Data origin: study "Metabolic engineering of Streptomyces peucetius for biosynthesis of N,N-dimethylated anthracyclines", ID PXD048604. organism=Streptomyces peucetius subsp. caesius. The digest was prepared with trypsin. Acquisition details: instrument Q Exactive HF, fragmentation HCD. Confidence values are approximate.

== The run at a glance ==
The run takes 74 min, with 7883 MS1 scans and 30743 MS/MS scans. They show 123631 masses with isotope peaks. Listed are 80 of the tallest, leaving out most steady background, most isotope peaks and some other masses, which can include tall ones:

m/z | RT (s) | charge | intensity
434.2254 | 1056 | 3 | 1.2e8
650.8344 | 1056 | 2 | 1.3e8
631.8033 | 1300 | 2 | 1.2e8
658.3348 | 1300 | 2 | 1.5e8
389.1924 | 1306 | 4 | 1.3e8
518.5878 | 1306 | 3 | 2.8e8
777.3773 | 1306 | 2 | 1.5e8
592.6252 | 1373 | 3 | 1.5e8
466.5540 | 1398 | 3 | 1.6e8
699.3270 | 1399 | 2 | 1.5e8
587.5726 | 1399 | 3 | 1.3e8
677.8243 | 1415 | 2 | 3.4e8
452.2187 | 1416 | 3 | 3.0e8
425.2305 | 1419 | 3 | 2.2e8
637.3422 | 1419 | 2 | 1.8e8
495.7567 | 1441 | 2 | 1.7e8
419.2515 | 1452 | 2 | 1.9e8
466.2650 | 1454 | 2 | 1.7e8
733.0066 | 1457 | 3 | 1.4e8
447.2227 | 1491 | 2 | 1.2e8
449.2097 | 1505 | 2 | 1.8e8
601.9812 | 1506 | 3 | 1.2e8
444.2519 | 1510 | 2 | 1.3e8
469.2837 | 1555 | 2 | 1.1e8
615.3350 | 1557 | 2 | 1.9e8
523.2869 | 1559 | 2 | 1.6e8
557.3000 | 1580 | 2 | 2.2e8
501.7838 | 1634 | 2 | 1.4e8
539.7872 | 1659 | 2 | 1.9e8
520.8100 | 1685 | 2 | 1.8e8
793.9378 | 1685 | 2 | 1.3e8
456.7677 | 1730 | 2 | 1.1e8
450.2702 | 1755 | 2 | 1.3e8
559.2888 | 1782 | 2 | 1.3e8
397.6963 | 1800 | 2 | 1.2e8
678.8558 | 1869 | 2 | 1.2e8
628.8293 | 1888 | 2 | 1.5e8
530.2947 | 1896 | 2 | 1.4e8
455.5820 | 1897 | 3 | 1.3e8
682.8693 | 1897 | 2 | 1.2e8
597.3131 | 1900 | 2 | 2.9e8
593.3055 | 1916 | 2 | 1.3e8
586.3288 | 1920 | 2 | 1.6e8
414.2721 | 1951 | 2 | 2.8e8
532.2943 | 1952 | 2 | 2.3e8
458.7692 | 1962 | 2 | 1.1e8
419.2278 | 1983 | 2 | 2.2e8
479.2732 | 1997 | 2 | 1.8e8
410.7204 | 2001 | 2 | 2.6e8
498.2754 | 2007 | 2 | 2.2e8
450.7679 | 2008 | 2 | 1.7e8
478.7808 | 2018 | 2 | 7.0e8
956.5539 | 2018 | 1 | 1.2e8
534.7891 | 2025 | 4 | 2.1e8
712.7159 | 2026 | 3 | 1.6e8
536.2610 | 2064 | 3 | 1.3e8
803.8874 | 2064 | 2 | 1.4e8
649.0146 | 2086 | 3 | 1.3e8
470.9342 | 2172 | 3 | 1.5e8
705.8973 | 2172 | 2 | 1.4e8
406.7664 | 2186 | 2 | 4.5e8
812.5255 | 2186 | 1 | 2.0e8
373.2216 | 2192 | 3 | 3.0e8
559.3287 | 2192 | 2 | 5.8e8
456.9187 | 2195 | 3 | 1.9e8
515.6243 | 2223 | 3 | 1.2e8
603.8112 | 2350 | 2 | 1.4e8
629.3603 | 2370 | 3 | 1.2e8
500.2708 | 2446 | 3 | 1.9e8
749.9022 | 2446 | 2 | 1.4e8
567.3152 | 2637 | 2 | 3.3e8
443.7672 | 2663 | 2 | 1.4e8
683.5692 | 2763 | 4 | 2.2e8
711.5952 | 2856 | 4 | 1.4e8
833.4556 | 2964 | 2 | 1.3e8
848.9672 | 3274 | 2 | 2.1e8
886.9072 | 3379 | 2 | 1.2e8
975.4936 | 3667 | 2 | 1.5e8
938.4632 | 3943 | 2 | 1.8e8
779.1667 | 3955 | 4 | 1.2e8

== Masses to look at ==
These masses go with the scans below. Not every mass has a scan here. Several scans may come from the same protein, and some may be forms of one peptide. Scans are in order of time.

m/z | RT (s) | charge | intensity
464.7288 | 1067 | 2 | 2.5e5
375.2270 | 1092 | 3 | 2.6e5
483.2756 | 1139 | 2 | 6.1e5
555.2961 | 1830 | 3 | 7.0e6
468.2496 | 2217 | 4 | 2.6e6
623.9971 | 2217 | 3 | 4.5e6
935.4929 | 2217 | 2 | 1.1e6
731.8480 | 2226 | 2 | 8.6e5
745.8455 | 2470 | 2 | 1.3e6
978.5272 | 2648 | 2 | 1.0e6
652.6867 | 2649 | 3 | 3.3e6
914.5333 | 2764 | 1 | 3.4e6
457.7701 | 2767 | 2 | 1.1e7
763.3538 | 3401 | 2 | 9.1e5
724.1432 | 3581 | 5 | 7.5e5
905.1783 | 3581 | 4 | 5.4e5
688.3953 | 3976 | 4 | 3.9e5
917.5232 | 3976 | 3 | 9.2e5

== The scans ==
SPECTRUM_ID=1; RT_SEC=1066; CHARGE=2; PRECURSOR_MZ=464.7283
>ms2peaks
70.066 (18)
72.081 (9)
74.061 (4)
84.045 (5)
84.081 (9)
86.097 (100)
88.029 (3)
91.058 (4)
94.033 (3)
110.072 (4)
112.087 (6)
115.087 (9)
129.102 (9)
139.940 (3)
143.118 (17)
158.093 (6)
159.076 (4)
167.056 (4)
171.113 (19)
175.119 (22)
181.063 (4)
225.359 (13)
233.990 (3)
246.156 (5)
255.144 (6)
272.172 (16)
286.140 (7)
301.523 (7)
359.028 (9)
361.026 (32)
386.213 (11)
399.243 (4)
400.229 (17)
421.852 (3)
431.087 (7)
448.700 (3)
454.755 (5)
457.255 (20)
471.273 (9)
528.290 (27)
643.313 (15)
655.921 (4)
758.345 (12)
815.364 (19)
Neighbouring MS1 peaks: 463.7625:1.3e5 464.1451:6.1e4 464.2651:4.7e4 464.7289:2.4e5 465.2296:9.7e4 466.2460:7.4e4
Labelled peaks: 175.12: y1+; 272.17: y2+; 386.21: y3+; 457.26: y4+; 528.29: y5+; 643.31: y6+; 758.35: y7+; 815.36: y8+; 171.11: b2+; 286.14: b3+; 158.09: y1-NH3+; 255.14: y2-NH3+; 143.12: a2+; 70.07: Imm-P; 86.10: Imm-L/I; 112.09: Imm-R-NH3
Sequences that fit:
1. LGDDAANPR - 99%
From: Response regulator transcription factor (OGH68_14000, A0ABY6I665)

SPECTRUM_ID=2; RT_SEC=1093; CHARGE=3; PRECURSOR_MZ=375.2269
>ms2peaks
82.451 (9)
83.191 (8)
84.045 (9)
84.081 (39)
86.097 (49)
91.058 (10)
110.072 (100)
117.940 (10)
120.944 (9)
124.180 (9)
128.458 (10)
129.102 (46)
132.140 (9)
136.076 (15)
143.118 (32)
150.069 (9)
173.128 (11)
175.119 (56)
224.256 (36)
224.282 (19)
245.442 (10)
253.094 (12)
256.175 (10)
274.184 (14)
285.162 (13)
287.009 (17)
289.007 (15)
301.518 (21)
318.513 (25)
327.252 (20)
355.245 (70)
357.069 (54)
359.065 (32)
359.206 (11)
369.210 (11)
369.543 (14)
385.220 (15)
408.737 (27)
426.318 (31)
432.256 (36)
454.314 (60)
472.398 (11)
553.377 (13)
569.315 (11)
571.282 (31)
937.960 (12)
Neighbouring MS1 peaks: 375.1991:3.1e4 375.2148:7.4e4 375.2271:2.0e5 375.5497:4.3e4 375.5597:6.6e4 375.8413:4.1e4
Labelled peaks: 385.22: y3+; 571.28: y5+; 256.18: b2+; 355.25: b3+; 454.31: b4+; 553.38: b5+; 129.10: y1-H2O+; 327.25: a3+; 426.32: a4+; 369.54: precursor-NH3+++; 84.08: Imm-K-NH3; 110.07: Imm-H
Sequences that fit:
1. RVVVVADHTK - 95%
From: DeoR/GlpR family DNA-binding transcription regulator (OGH68_04080, A0ABY6I359)

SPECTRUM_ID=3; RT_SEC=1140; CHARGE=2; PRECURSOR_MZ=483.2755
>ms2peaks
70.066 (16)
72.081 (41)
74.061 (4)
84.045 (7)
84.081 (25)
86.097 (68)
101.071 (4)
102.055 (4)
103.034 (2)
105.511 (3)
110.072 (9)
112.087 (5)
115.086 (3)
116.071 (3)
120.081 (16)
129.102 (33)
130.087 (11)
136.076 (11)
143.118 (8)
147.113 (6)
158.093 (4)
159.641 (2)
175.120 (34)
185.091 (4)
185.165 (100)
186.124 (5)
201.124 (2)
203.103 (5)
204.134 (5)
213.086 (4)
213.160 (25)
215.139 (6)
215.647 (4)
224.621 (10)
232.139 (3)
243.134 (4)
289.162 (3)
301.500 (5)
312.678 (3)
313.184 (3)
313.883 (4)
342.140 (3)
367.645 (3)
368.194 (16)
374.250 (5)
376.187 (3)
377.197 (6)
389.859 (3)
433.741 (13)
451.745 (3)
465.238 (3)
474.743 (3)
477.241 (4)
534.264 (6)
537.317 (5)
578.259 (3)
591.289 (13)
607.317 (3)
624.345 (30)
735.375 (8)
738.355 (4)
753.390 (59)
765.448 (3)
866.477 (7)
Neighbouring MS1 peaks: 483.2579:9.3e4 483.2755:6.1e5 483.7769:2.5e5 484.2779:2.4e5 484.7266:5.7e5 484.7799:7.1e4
Labelled peaks: 175.12: y1+; 374.25: y3+; 537.32: y4+; 624.35: y5+; 312.68: y5++; 753.39: y6+; 377.20: y6++; 866.48: y7+; 433.74: y7++; 213.16: b2+; 158.09: y1-NH3+; 607.32: y5-NH3+; 735.38: y6-H2O+; 368.19: y6-H2O++; 185.17: a2+; 215.14: IE-CO internal; 243.13: IE internal; 72.08: Imm-V; 84.05: Imm-E-H2O; 84.08: Imm-K-NH3; 86.10: Imm-L/I; 102.06: Imm-E; 112.09: Imm-R-NH3; 136.08: Imm-Y
Sequences that fit:
1. VIESYAKR - 99%
From: Methionine aminopeptidase (map, A0ABY6I483)

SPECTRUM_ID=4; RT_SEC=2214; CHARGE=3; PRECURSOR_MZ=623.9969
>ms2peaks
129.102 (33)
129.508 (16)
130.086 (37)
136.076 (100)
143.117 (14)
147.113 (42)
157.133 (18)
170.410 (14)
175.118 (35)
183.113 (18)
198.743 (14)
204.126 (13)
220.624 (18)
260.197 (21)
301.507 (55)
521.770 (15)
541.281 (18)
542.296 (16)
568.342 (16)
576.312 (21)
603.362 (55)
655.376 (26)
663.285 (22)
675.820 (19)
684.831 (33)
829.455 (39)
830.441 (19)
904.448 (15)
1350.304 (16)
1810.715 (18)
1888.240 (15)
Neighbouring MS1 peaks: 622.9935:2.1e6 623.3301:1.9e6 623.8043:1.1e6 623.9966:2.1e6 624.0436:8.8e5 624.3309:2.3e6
Labelled peaks: 147.11: y1+; 260.20: y2+; 603.36: b5+; 829.46: b7+; 541.28: b9++; 684.83: b12++; 129.10: y1-H2O+; 130.09: y1-NH3+; 675.82: b12-H2O++; 136.08: Imm-Y
Sequences that fit:
1. VRAYLPEHDTEGLEIK - 90%

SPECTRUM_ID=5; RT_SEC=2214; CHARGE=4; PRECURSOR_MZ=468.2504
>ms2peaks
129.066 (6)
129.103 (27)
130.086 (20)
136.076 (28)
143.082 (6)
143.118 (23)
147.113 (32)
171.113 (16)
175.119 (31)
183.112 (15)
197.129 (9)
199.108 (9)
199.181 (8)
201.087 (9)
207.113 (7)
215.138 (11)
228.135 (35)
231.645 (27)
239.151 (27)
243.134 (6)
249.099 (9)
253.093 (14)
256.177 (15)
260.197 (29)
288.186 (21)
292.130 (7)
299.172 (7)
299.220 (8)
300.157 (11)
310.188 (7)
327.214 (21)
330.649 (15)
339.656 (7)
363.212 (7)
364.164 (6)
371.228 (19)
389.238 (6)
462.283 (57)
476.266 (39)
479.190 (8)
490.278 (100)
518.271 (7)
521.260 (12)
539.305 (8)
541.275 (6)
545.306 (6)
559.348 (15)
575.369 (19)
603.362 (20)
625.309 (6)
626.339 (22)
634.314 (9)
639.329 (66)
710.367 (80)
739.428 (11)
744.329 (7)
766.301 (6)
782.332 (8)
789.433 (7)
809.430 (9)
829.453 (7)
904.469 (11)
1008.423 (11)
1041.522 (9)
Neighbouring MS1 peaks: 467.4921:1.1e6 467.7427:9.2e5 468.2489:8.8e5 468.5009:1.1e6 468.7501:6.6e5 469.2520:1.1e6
The same neutral mass as scan 4, in a different charge state and at about the same time. Recurring here: that scan's b5+, b7+, b9++, y1+ and y2+.
Labelled peaks: 147.11: y1+; 260.20: y2+; 389.24: y3+; 559.35: y5+; 789.43: y7+; 904.47: y8+; 1041.52: y9+; 521.26: y9++; 634.31: y11++; 256.18: b2+; 327.21: b3+; 490.28: b4+; 603.36: b5+; 829.45: b7+; 541.28: b9++; 129.10: y1-H2O+; 130.09: y1-NH3+; 371.23: y3-H2O+; 625.31: y11-H2O++; 239.15: b2-NH3+; 310.19: b3-NH3+; 299.22: a3+; 462.28: a4+; 575.37: a5+; 300.16: EGL internal; 364.16: PEH internal; 479.19: PEHD internal; 136.08: Imm-Y
Sequences that fit:
1. VRAYLPEHDTEGLEIK - 99%

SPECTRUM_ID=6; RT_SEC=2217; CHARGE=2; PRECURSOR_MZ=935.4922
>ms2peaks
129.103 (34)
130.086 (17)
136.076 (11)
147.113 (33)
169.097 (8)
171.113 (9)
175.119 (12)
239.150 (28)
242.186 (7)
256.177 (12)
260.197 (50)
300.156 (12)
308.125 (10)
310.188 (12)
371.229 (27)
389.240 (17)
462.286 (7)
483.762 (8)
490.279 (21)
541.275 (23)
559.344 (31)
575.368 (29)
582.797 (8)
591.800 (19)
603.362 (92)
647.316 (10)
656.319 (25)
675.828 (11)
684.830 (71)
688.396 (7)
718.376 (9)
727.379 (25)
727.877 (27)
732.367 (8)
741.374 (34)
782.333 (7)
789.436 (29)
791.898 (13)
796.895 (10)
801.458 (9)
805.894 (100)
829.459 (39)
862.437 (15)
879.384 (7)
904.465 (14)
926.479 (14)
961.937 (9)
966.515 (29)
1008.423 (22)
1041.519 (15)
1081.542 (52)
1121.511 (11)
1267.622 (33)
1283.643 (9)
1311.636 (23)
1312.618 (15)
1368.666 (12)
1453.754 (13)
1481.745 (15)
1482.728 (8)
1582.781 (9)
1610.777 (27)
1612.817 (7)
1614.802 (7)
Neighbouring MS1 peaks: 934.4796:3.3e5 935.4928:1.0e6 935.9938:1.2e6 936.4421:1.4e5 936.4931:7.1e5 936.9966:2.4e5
Same neutral mass as scan 4, at another charge and at about the same time. Recurring here: scan 4's b5+, b7+, b9++, b12++, y1+ and y2+.
Labelled peaks: 147.11: y1+; 260.20: y2+; 389.24: y3+; 559.34: y5+; 688.40: y6+; 789.44: y7+; 904.47: y8+; 1041.52: y9+; 1267.62: y11+; 1614.80: y14+; 256.18: b2+; 490.28: b4+; 603.36: b5+; 829.46: b7+; 966.52: b8+; 483.76: b8++; 1081.54: b9+; 541.28: b9++; 591.80: b10++; 1311.64: b11+; 656.32: b11++; 1368.67: b12+; 684.83: b12++; 1481.75: b13+; 741.37: b13++; 1610.78: b14+; 805.89: b14++; 862.44: b15++; 129.10: y1-H2O+; 130.09: y1-NH3+; 242.19: y2-H2O+; 371.23: y3-H2O+; 239.15: b2-NH3+; 310.19: b3-NH3+; 582.80: b10-H2O++; 647.32: b11-H2O++; 675.83: b12-H2O++; 732.37: b13-H2O++; 796.90: b14-H2O++; 462.29: a4+; 575.37: a5+; 801.46: a7+; 1283.64: a11+; 1453.75: a13+; 1582.78: a14+; 926.48: precursor-H2O++; 171.11: GL internal; 300.16: EGL internal; 136.08: Imm-Y
Sequences that fit:
1. VRAYLPEHDTEGLEIK - 99%

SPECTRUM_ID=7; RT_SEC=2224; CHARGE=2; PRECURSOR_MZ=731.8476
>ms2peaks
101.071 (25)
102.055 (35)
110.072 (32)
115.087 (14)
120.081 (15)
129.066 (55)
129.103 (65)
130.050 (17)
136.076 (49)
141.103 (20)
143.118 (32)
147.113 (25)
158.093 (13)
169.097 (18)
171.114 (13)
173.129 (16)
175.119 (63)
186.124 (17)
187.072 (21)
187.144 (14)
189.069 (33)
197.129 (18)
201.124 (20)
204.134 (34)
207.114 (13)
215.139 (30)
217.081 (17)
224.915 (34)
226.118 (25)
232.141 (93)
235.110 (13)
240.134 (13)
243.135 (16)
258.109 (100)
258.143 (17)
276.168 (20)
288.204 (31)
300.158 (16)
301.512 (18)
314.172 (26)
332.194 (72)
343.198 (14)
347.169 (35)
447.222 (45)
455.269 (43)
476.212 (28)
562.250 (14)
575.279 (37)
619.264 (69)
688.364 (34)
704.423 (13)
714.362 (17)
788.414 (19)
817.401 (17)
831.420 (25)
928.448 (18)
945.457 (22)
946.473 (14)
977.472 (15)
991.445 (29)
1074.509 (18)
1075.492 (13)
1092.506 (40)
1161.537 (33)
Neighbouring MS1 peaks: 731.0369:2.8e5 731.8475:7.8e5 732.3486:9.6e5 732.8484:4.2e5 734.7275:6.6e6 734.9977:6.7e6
Labelled peaks: 147.11: y1+; 204.13: y2+; 332.19: y4+; 447.22: y5+; 562.25: y6+; 619.26: y7+; 831.42: y9+; 991.45: y10+; 1092.51: y11+; 129.07: b2+; 258.11: b3+; 129.10: y1-H2O+; 186.12: y2-H2O+; 258.14: y3-NH3+; 101.07: a2+; 300.16: GEI internal; 102.06: Imm-E
Sequences that fit:
1. AGEITC[Carbamidomethyl]VLGDN[Deamidated]GAGK - 99%
From: ATP-binding cassette domain-containing protein (OGH68_30690, A0ABY6IEG1)

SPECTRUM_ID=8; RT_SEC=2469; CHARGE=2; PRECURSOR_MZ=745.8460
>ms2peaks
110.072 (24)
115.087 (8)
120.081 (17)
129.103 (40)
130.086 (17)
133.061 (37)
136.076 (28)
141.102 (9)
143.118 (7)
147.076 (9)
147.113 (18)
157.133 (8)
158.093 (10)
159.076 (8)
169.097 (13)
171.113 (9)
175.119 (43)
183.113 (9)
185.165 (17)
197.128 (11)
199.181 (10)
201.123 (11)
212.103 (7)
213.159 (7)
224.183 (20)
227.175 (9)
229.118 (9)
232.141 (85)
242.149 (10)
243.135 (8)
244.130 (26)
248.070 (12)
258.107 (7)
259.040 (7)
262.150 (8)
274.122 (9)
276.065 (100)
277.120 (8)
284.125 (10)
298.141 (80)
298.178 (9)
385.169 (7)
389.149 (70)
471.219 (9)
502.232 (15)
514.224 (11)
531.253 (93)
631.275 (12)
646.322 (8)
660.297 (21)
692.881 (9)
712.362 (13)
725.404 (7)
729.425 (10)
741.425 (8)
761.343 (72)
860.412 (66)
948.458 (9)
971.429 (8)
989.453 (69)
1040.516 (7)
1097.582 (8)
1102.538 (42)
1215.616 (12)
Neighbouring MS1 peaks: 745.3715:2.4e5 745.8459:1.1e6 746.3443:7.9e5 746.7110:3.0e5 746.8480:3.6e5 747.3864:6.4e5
Labelled peaks: 175.12: y1+; 232.14: y2+; 531.25: y5+; 660.30: y6+; 761.34: y7+; 860.41: y8+; 989.45: y9+; 1102.54: y10+; 1215.62: y11+; 276.07: b2+; 389.15: b3+; 502.23: b4+; 631.28: b5+; 158.09: y1-NH3+; 514.22: y5-NH3+; 248.07: a2+; 183.11: VT-H2O internal; 199.18: LL-CO internal; 201.12: VT internal; 227.18: LL internal; 229.12: EV internal; 243.14: LE internal; 274.12: C[Carbamidomethyl]L internal
Sequences that fit:
1. DC[Carbamidomethyl]LLEVTEPSDGR - 99%

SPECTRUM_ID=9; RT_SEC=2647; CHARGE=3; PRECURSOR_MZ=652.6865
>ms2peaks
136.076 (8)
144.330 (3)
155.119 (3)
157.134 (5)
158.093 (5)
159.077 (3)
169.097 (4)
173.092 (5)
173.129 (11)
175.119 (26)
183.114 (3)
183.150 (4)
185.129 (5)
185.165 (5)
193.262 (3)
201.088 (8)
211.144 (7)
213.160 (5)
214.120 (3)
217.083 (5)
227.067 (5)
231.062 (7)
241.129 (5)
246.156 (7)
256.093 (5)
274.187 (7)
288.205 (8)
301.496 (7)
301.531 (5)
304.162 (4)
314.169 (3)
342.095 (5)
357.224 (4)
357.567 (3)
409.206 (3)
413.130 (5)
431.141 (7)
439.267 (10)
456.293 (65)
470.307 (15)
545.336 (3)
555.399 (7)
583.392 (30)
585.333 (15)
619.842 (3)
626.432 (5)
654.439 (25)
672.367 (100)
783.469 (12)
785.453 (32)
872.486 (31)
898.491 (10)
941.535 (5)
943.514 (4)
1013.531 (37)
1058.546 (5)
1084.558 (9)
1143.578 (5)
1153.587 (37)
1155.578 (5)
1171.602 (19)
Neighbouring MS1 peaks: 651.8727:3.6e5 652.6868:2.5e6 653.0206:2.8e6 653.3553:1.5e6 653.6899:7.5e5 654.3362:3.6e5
Labelled peaks: 175.12: y1+; 246.16: y2+; 456.29: y4+; 585.33: y5+; 672.37: y6+; 785.45: y7+; 872.49: y8+; 943.51: y9+; 1058.55: y10+; 357.22: b3+; 470.31: b4+; 583.39: b5+; 654.44: b6+; 783.47: b7+; 898.49: b8+; 1013.53: b9+; 1084.56: b10+; 1171.60: b11+; 158.09: y1-NH3+; 439.27: y4-NH3+; 1155.58: y11-H2O+; 241.13: b2-NH3+; 1153.59: b11-H2O+; 555.40: a5+; 626.43: a6+; 157.13: LA-CO internal; 159.08: AS internal; 173.09: AE-CO internal; 183.15: PL-CO internal; 185.13: LA internal; 185.17: VL-CO internal; 201.09: AE internal; 211.14: PL internal; 213.16: VL internal; 217.08: SE internal; 231.06: DD internal; 314.17: LAE internal; 431.14: AEDD internal
Sequences that fit:
1. TRVLLAEDDASISEPLAR - 99%
From: Response regulator transcription factor (OGH68_14000, A0ABY6I665)

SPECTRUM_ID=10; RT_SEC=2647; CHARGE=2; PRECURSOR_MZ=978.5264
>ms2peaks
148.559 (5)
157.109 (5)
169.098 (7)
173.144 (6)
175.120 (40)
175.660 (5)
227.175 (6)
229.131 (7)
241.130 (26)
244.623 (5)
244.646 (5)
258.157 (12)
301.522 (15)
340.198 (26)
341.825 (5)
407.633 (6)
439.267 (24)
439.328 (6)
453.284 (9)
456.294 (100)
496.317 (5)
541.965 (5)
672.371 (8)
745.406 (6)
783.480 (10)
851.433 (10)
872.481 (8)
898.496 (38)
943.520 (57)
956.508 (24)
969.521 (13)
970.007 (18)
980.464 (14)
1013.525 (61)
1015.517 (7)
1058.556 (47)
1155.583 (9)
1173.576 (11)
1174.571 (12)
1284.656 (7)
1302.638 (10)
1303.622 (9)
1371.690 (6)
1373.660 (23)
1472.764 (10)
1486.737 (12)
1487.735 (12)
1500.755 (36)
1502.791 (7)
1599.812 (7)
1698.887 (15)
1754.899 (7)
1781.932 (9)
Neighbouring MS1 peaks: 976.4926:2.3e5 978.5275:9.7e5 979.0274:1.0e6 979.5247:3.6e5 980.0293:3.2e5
Same neutral mass as scan 9, in a different charge state and at about the same time. Shared peaks include scan 9's b8+, b9+, y1+, y4+, y6+, y8+, y9+ and y10+.
Labelled peaks: 175.12: y1+; 456.29: y4+; 672.37: y6+; 872.48: y8+; 943.52: y9+; 1058.56: y10+; 1173.58: y11+; 1302.64: y12+; 1373.66: y13+; 1486.74: y14+; 1599.81: y15+; 1698.89: y16+; 258.16: b2+; 783.48: b7+; 898.50: b8+; 1013.53: b9+; 1284.66: b12+; 1371.69: b13+; 1500.76: b14+; 1781.93: b17+; 157.11: y1-H2O+; 229.13: y2-NH3+; 439.27: y4-NH3+; 1155.58: y11-H2O+; 241.13: b2-NH3+; 340.20: b3-NH3+; 453.28: b4-NH3+; 1472.76: a14+; 969.52: precursor-H2O++; 970.01: precursor-NH3++; 227.18: LL internal; 1174.57: y11+ isotope; 1487.74: y14+ isotope
Sequences that fit:
1. TRVLLAEDDASISEPLAR - 99%
From: Response regulator transcription factor (OGH68_14000, A0ABY6I665)

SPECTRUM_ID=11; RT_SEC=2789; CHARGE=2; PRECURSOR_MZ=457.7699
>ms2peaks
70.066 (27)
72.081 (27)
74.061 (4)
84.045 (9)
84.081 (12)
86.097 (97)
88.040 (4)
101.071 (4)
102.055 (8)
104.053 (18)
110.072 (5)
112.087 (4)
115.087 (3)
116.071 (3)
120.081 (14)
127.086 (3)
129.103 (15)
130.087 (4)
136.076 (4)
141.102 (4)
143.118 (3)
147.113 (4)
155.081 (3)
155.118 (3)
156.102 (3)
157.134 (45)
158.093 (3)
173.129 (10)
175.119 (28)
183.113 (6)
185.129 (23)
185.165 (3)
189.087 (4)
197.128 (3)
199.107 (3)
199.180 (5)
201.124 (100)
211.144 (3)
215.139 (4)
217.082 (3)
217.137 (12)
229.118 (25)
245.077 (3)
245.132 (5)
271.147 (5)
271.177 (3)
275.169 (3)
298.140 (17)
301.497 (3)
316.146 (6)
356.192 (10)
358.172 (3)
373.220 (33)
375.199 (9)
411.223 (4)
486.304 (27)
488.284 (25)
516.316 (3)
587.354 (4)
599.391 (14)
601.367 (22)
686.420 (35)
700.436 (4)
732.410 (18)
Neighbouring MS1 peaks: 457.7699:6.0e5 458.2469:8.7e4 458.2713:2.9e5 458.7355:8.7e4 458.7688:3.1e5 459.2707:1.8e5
Labelled peaks: 175.12: y1+; 373.22: y3+; 486.30: y4+; 599.39: y5+; 686.42: y6+; 229.12: b2+; 158.09: y1-NH3+; 356.19: y3-NH3+; 298.14: b3-H2O+; 411.22: b4-H2O+; 88.04: a1+; 201.12: a2+; 199.11: PT internal; 211.14: LP internal; 70.07: Imm-P; 74.06: Imm-T; 86.10: Imm-L/I; 112.09: Imm-R-NH3
Sequences that fit:
1. DLSLLPTR - 99%

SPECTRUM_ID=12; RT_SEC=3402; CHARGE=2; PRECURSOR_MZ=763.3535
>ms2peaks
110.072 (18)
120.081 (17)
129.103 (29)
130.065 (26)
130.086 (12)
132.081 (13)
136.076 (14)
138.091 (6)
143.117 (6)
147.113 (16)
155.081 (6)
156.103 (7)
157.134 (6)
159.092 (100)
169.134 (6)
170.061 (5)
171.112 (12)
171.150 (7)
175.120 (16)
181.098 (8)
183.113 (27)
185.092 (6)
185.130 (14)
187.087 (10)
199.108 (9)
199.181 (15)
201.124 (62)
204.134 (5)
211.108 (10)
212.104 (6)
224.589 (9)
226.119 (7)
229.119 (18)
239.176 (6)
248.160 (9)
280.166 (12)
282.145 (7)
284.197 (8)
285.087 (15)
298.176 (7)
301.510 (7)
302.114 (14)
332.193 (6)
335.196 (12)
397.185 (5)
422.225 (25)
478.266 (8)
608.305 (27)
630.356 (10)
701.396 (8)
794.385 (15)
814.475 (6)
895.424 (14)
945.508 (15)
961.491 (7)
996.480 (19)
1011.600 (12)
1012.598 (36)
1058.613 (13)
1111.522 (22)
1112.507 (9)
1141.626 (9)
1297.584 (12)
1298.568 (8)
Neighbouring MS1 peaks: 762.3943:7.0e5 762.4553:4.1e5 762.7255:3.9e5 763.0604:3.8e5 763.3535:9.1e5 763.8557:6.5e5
Labelled peaks: 147.11: y1+; 248.16: y2+; 335.20: y3+; 422.23: y4+; 608.31: y5+; 794.39: y6+; 895.42: y7+; 996.48: y8+; 1297.58: y10+; 229.12: b2+; 129.10: y1-H2O+; 130.09: y1-NH3+; 211.11: b2-H2O+; 397.19: b3-H2O+; 201.12: a2+; 302.11: WD internal; 159.09: Imm-W
Sequences that fit:
1. EVWDTTWWSSTK - 99%
From: Response regulator transcription factor (OGH68_14000, A0ABY6I665)

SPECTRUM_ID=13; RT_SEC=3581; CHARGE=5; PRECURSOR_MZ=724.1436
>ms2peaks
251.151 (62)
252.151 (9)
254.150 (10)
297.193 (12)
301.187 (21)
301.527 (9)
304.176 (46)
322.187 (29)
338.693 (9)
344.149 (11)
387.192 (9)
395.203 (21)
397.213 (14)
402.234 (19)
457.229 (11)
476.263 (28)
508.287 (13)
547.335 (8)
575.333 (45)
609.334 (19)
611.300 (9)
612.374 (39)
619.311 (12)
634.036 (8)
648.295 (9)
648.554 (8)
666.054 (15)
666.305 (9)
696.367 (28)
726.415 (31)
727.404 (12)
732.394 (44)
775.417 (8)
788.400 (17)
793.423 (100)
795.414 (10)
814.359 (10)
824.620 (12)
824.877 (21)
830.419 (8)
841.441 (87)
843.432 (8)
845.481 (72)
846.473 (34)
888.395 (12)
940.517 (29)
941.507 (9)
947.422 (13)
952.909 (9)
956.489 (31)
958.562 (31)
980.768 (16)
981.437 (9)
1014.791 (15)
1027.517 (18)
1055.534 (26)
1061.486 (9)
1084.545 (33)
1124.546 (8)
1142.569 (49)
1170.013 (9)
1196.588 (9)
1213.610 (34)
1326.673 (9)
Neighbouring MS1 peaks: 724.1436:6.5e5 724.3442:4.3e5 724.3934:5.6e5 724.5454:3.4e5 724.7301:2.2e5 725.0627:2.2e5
Labelled peaks: 395.20: y3+; 508.29: y4+; 609.33: y5+; 696.37: y6+; 793.42: y7+; 397.21: y7++; 956.49: y8+; 1027.52: y9+; 1084.55: y10+; 611.30: y11++; 814.36: y14++; 980.77: y25+++; 251.15: b2+; 322.19: b3+; 476.26: b5+; 575.33: b6+; 338.69: b7++; 788.40: b15++; 775.42: y7-H2O+; 304.18: b3-H2O+; 547.34: a6+; 254.15: PGV internal; 619.31: PSTLGY internal
Sequences that fit:
1. HIAPGVTTDELDRVAHEFMC[Carbamidomethyl]DHGAYPSTLGYR selected as M+1 - 99%
From: Methionine aminopeptidase (map, A0ABY6I483)

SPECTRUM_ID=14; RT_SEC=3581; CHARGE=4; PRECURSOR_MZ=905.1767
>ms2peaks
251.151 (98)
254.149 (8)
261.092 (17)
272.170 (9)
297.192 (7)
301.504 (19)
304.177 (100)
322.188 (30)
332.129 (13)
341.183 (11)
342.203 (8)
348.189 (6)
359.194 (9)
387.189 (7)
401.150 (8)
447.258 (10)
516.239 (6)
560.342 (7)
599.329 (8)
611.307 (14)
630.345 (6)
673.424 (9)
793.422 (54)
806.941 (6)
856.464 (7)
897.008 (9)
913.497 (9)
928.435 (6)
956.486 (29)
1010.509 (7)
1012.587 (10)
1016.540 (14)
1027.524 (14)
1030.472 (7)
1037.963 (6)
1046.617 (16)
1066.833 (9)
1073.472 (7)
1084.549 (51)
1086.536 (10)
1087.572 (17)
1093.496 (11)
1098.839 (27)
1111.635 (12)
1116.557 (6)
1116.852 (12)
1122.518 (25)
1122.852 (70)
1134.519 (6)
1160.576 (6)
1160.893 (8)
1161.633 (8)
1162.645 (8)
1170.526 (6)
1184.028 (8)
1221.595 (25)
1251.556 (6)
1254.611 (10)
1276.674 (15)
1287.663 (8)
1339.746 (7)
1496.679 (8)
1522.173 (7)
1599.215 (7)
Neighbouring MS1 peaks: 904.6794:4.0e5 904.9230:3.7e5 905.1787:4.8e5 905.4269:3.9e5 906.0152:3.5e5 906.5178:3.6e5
Labelled peaks: 793.42: y7+; 956.49: y8+; 1027.52: y9+; 1084.55: y10+; 1221.60: y11+; 611.31: y11++; 1599.22: y28++; 1098.84: y29+++; 1122.52: y30+++; 251.15: b2+; 322.19: b3+; 1093.50: b30+++; 304.18: b3-H2O+; 254.15: PGV internal; 359.19: GVTT internal; 1122.85: y30+++ isotope
Sequences that fit:
1. HIAPGVTTDELDRVAHEFMC[Carbamidomethyl]DHGAYPSTLGYR selected as M+2 - 90%
From: Methionine aminopeptidase (map, A0ABY6I483)

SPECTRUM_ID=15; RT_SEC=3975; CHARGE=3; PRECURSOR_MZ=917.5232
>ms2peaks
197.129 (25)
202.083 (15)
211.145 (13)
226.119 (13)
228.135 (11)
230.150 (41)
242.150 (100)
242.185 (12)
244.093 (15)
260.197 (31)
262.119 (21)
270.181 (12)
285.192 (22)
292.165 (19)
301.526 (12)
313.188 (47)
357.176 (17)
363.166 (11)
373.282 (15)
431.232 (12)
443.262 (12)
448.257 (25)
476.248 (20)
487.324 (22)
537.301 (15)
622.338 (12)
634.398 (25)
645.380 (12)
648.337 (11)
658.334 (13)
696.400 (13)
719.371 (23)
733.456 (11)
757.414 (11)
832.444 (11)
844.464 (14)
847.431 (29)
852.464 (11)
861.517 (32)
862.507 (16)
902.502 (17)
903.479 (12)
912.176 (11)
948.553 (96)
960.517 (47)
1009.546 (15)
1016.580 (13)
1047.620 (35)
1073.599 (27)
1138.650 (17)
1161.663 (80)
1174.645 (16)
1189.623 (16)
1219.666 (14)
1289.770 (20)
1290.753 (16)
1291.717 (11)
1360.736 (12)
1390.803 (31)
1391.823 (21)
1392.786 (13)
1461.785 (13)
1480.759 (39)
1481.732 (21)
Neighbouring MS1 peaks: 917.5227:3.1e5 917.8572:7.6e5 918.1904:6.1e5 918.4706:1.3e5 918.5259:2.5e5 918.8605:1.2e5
Labelled peaks: 260.20: y2+; 373.28: y3+; 487.32: y4+; 634.40: y5+; 733.46: y6+; 861.52: y8+; 948.55: y9+; 1047.62: y10+; 1161.66: y11+; 1289.77: y12+; 645.38: y12++; 1390.80: y13+; 1016.58: y19++; 1219.67: y22++; 242.15: b3+; 313.19: b4+; 476.25: b5+; 719.37: b7+; 847.43: b8+; 960.52: b9+; 1073.60: b10+; 537.30: b10++; 1174.65: b11+; 1360.74: b13+; 1461.79: b14+; 852.46: b16++; 1009.55: b20++; 1189.62: b23++; 242.19: y2-H2O+; 622.34: b12-H2O++; 285.19: a4+; 448.26: a5+; 228.14: NL internal; 230.15: TK internal; 244.09: DQ internal; 262.12: FN internal; 292.17: YK internal; 357.18: DQI internal; 443.26: VTKN internal
Sequences that fit:
1. GLAAYKDQILTSVTKNVSGAVFNLIK - 99%

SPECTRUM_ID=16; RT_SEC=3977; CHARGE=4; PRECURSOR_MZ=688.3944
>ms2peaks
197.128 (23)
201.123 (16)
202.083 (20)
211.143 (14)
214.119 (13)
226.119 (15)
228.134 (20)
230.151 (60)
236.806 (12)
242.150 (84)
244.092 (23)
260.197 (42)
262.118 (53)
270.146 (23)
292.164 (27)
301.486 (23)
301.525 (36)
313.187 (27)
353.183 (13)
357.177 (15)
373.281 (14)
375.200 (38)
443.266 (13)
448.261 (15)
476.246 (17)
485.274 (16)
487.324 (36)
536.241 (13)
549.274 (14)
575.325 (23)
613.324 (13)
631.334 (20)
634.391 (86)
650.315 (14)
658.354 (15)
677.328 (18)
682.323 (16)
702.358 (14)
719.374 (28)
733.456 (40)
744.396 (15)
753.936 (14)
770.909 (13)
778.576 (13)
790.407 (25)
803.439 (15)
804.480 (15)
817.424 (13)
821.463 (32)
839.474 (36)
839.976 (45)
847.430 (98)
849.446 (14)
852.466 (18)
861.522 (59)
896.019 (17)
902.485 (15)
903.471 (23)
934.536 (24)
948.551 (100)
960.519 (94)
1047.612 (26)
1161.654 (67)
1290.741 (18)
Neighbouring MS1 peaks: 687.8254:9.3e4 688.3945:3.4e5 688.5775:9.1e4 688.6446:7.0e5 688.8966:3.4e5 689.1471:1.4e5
Same neutral mass as scan 15, in a different charge state and at about the same time. The peaks in common include that scan's y3+, y4+, y5+, y6+, y8+, y9+, y10+ and y11+.
Labelled peaks: 260.20: y2+; 373.28: y3+; 487.32: y4+; 634.39: y5+; 733.46: y6+; 861.52: y8+; 948.55: y9+; 1047.61: y10+; 1161.65: y11+; 839.47: y16++; 896.02: y17++; 1290.74: y24++; 242.15: b3+; 313.19: b4+; 476.25: b5+; 719.37: b7+; 847.43: b8+; 960.52: b9+; 631.33: b12++; 852.47: b16++; 702.36: b7-NH3+; 201.12: VT internal; 214.12: NV internal; 228.13: NL internal; 230.15: TK internal; 244.09: DQ internal; 262.12: FN internal; 292.16: YK internal; 357.18: DQI internal; 375.20: FNL internal; 485.27: KDQI internal; 839.98: y16++ isotope
Sequences that fit:
1. GLAAYKDQILTSVTKNVSGAVFNLIK - 99%

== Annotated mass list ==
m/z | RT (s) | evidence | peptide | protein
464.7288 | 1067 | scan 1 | LGDDAANPR | Response regulator transcription factor (A0ABY6I665)
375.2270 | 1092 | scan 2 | RVVVVADHTK | DeoR/GlpR family DNA-binding transcription regulator (A0ABY6I359)
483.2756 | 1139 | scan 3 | VIESYAKR | map
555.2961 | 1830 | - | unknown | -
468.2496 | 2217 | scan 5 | VRAYLPEHDTEGLEIK | -
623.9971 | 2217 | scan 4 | VRAYLPEHDTEGLEIK | -
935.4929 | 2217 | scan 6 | VRAYLPEHDTEGLEIK | -
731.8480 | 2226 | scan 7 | AGEITC[Carbamidomethyl]VLGDN[Deamidated]GAGK | ATP-binding cassette domain-containing protein (A0ABY6IEG1)
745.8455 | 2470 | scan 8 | DC[Carbamidomethyl]LLEVTEPSDGR | -
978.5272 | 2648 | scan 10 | TRVLLAEDDASISEPLAR | Response regulator transcription factor (A0ABY6I665)
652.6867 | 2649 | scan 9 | TRVLLAEDDASISEPLAR | Response regulator transcription factor (A0ABY6I665)
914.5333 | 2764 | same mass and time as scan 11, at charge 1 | DLSLLPTR | -
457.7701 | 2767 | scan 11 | DLSLLPTR | -
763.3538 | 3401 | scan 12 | EVWDTTWWSSTK | Response regulator transcription factor (A0ABY6I665)
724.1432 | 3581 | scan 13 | HIAPGVTTDELDRVAHEFMC[Carbamidomethyl]DHGAYPSTLGYR selected as M+1 | map
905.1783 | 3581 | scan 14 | HIAPGVTTDELDRVAHEFMC[Carbamidomethyl]DHGAYPSTLGYR selected as M+2 | map
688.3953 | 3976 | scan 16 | GLAAYKDQILTSVTKNVSGAVFNLIK | -
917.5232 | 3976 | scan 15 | GLAAYKDQILTSVTKNVSGAVFNLIK | -

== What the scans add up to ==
- Scans 1, 9, 10 and 12: 3 peptides of Response regulator transcription factor (OGH68_14000, A0ABY6I665). These scans cover residues 2-19, 178-189 and 202-210 of its 225 residues.
- Scans 3, 13 and 14: 2 peptides of Methionine aminopeptidase (map, A0ABY6I483). These scans cover residues 67-98 and 186-193 of its 285 residues.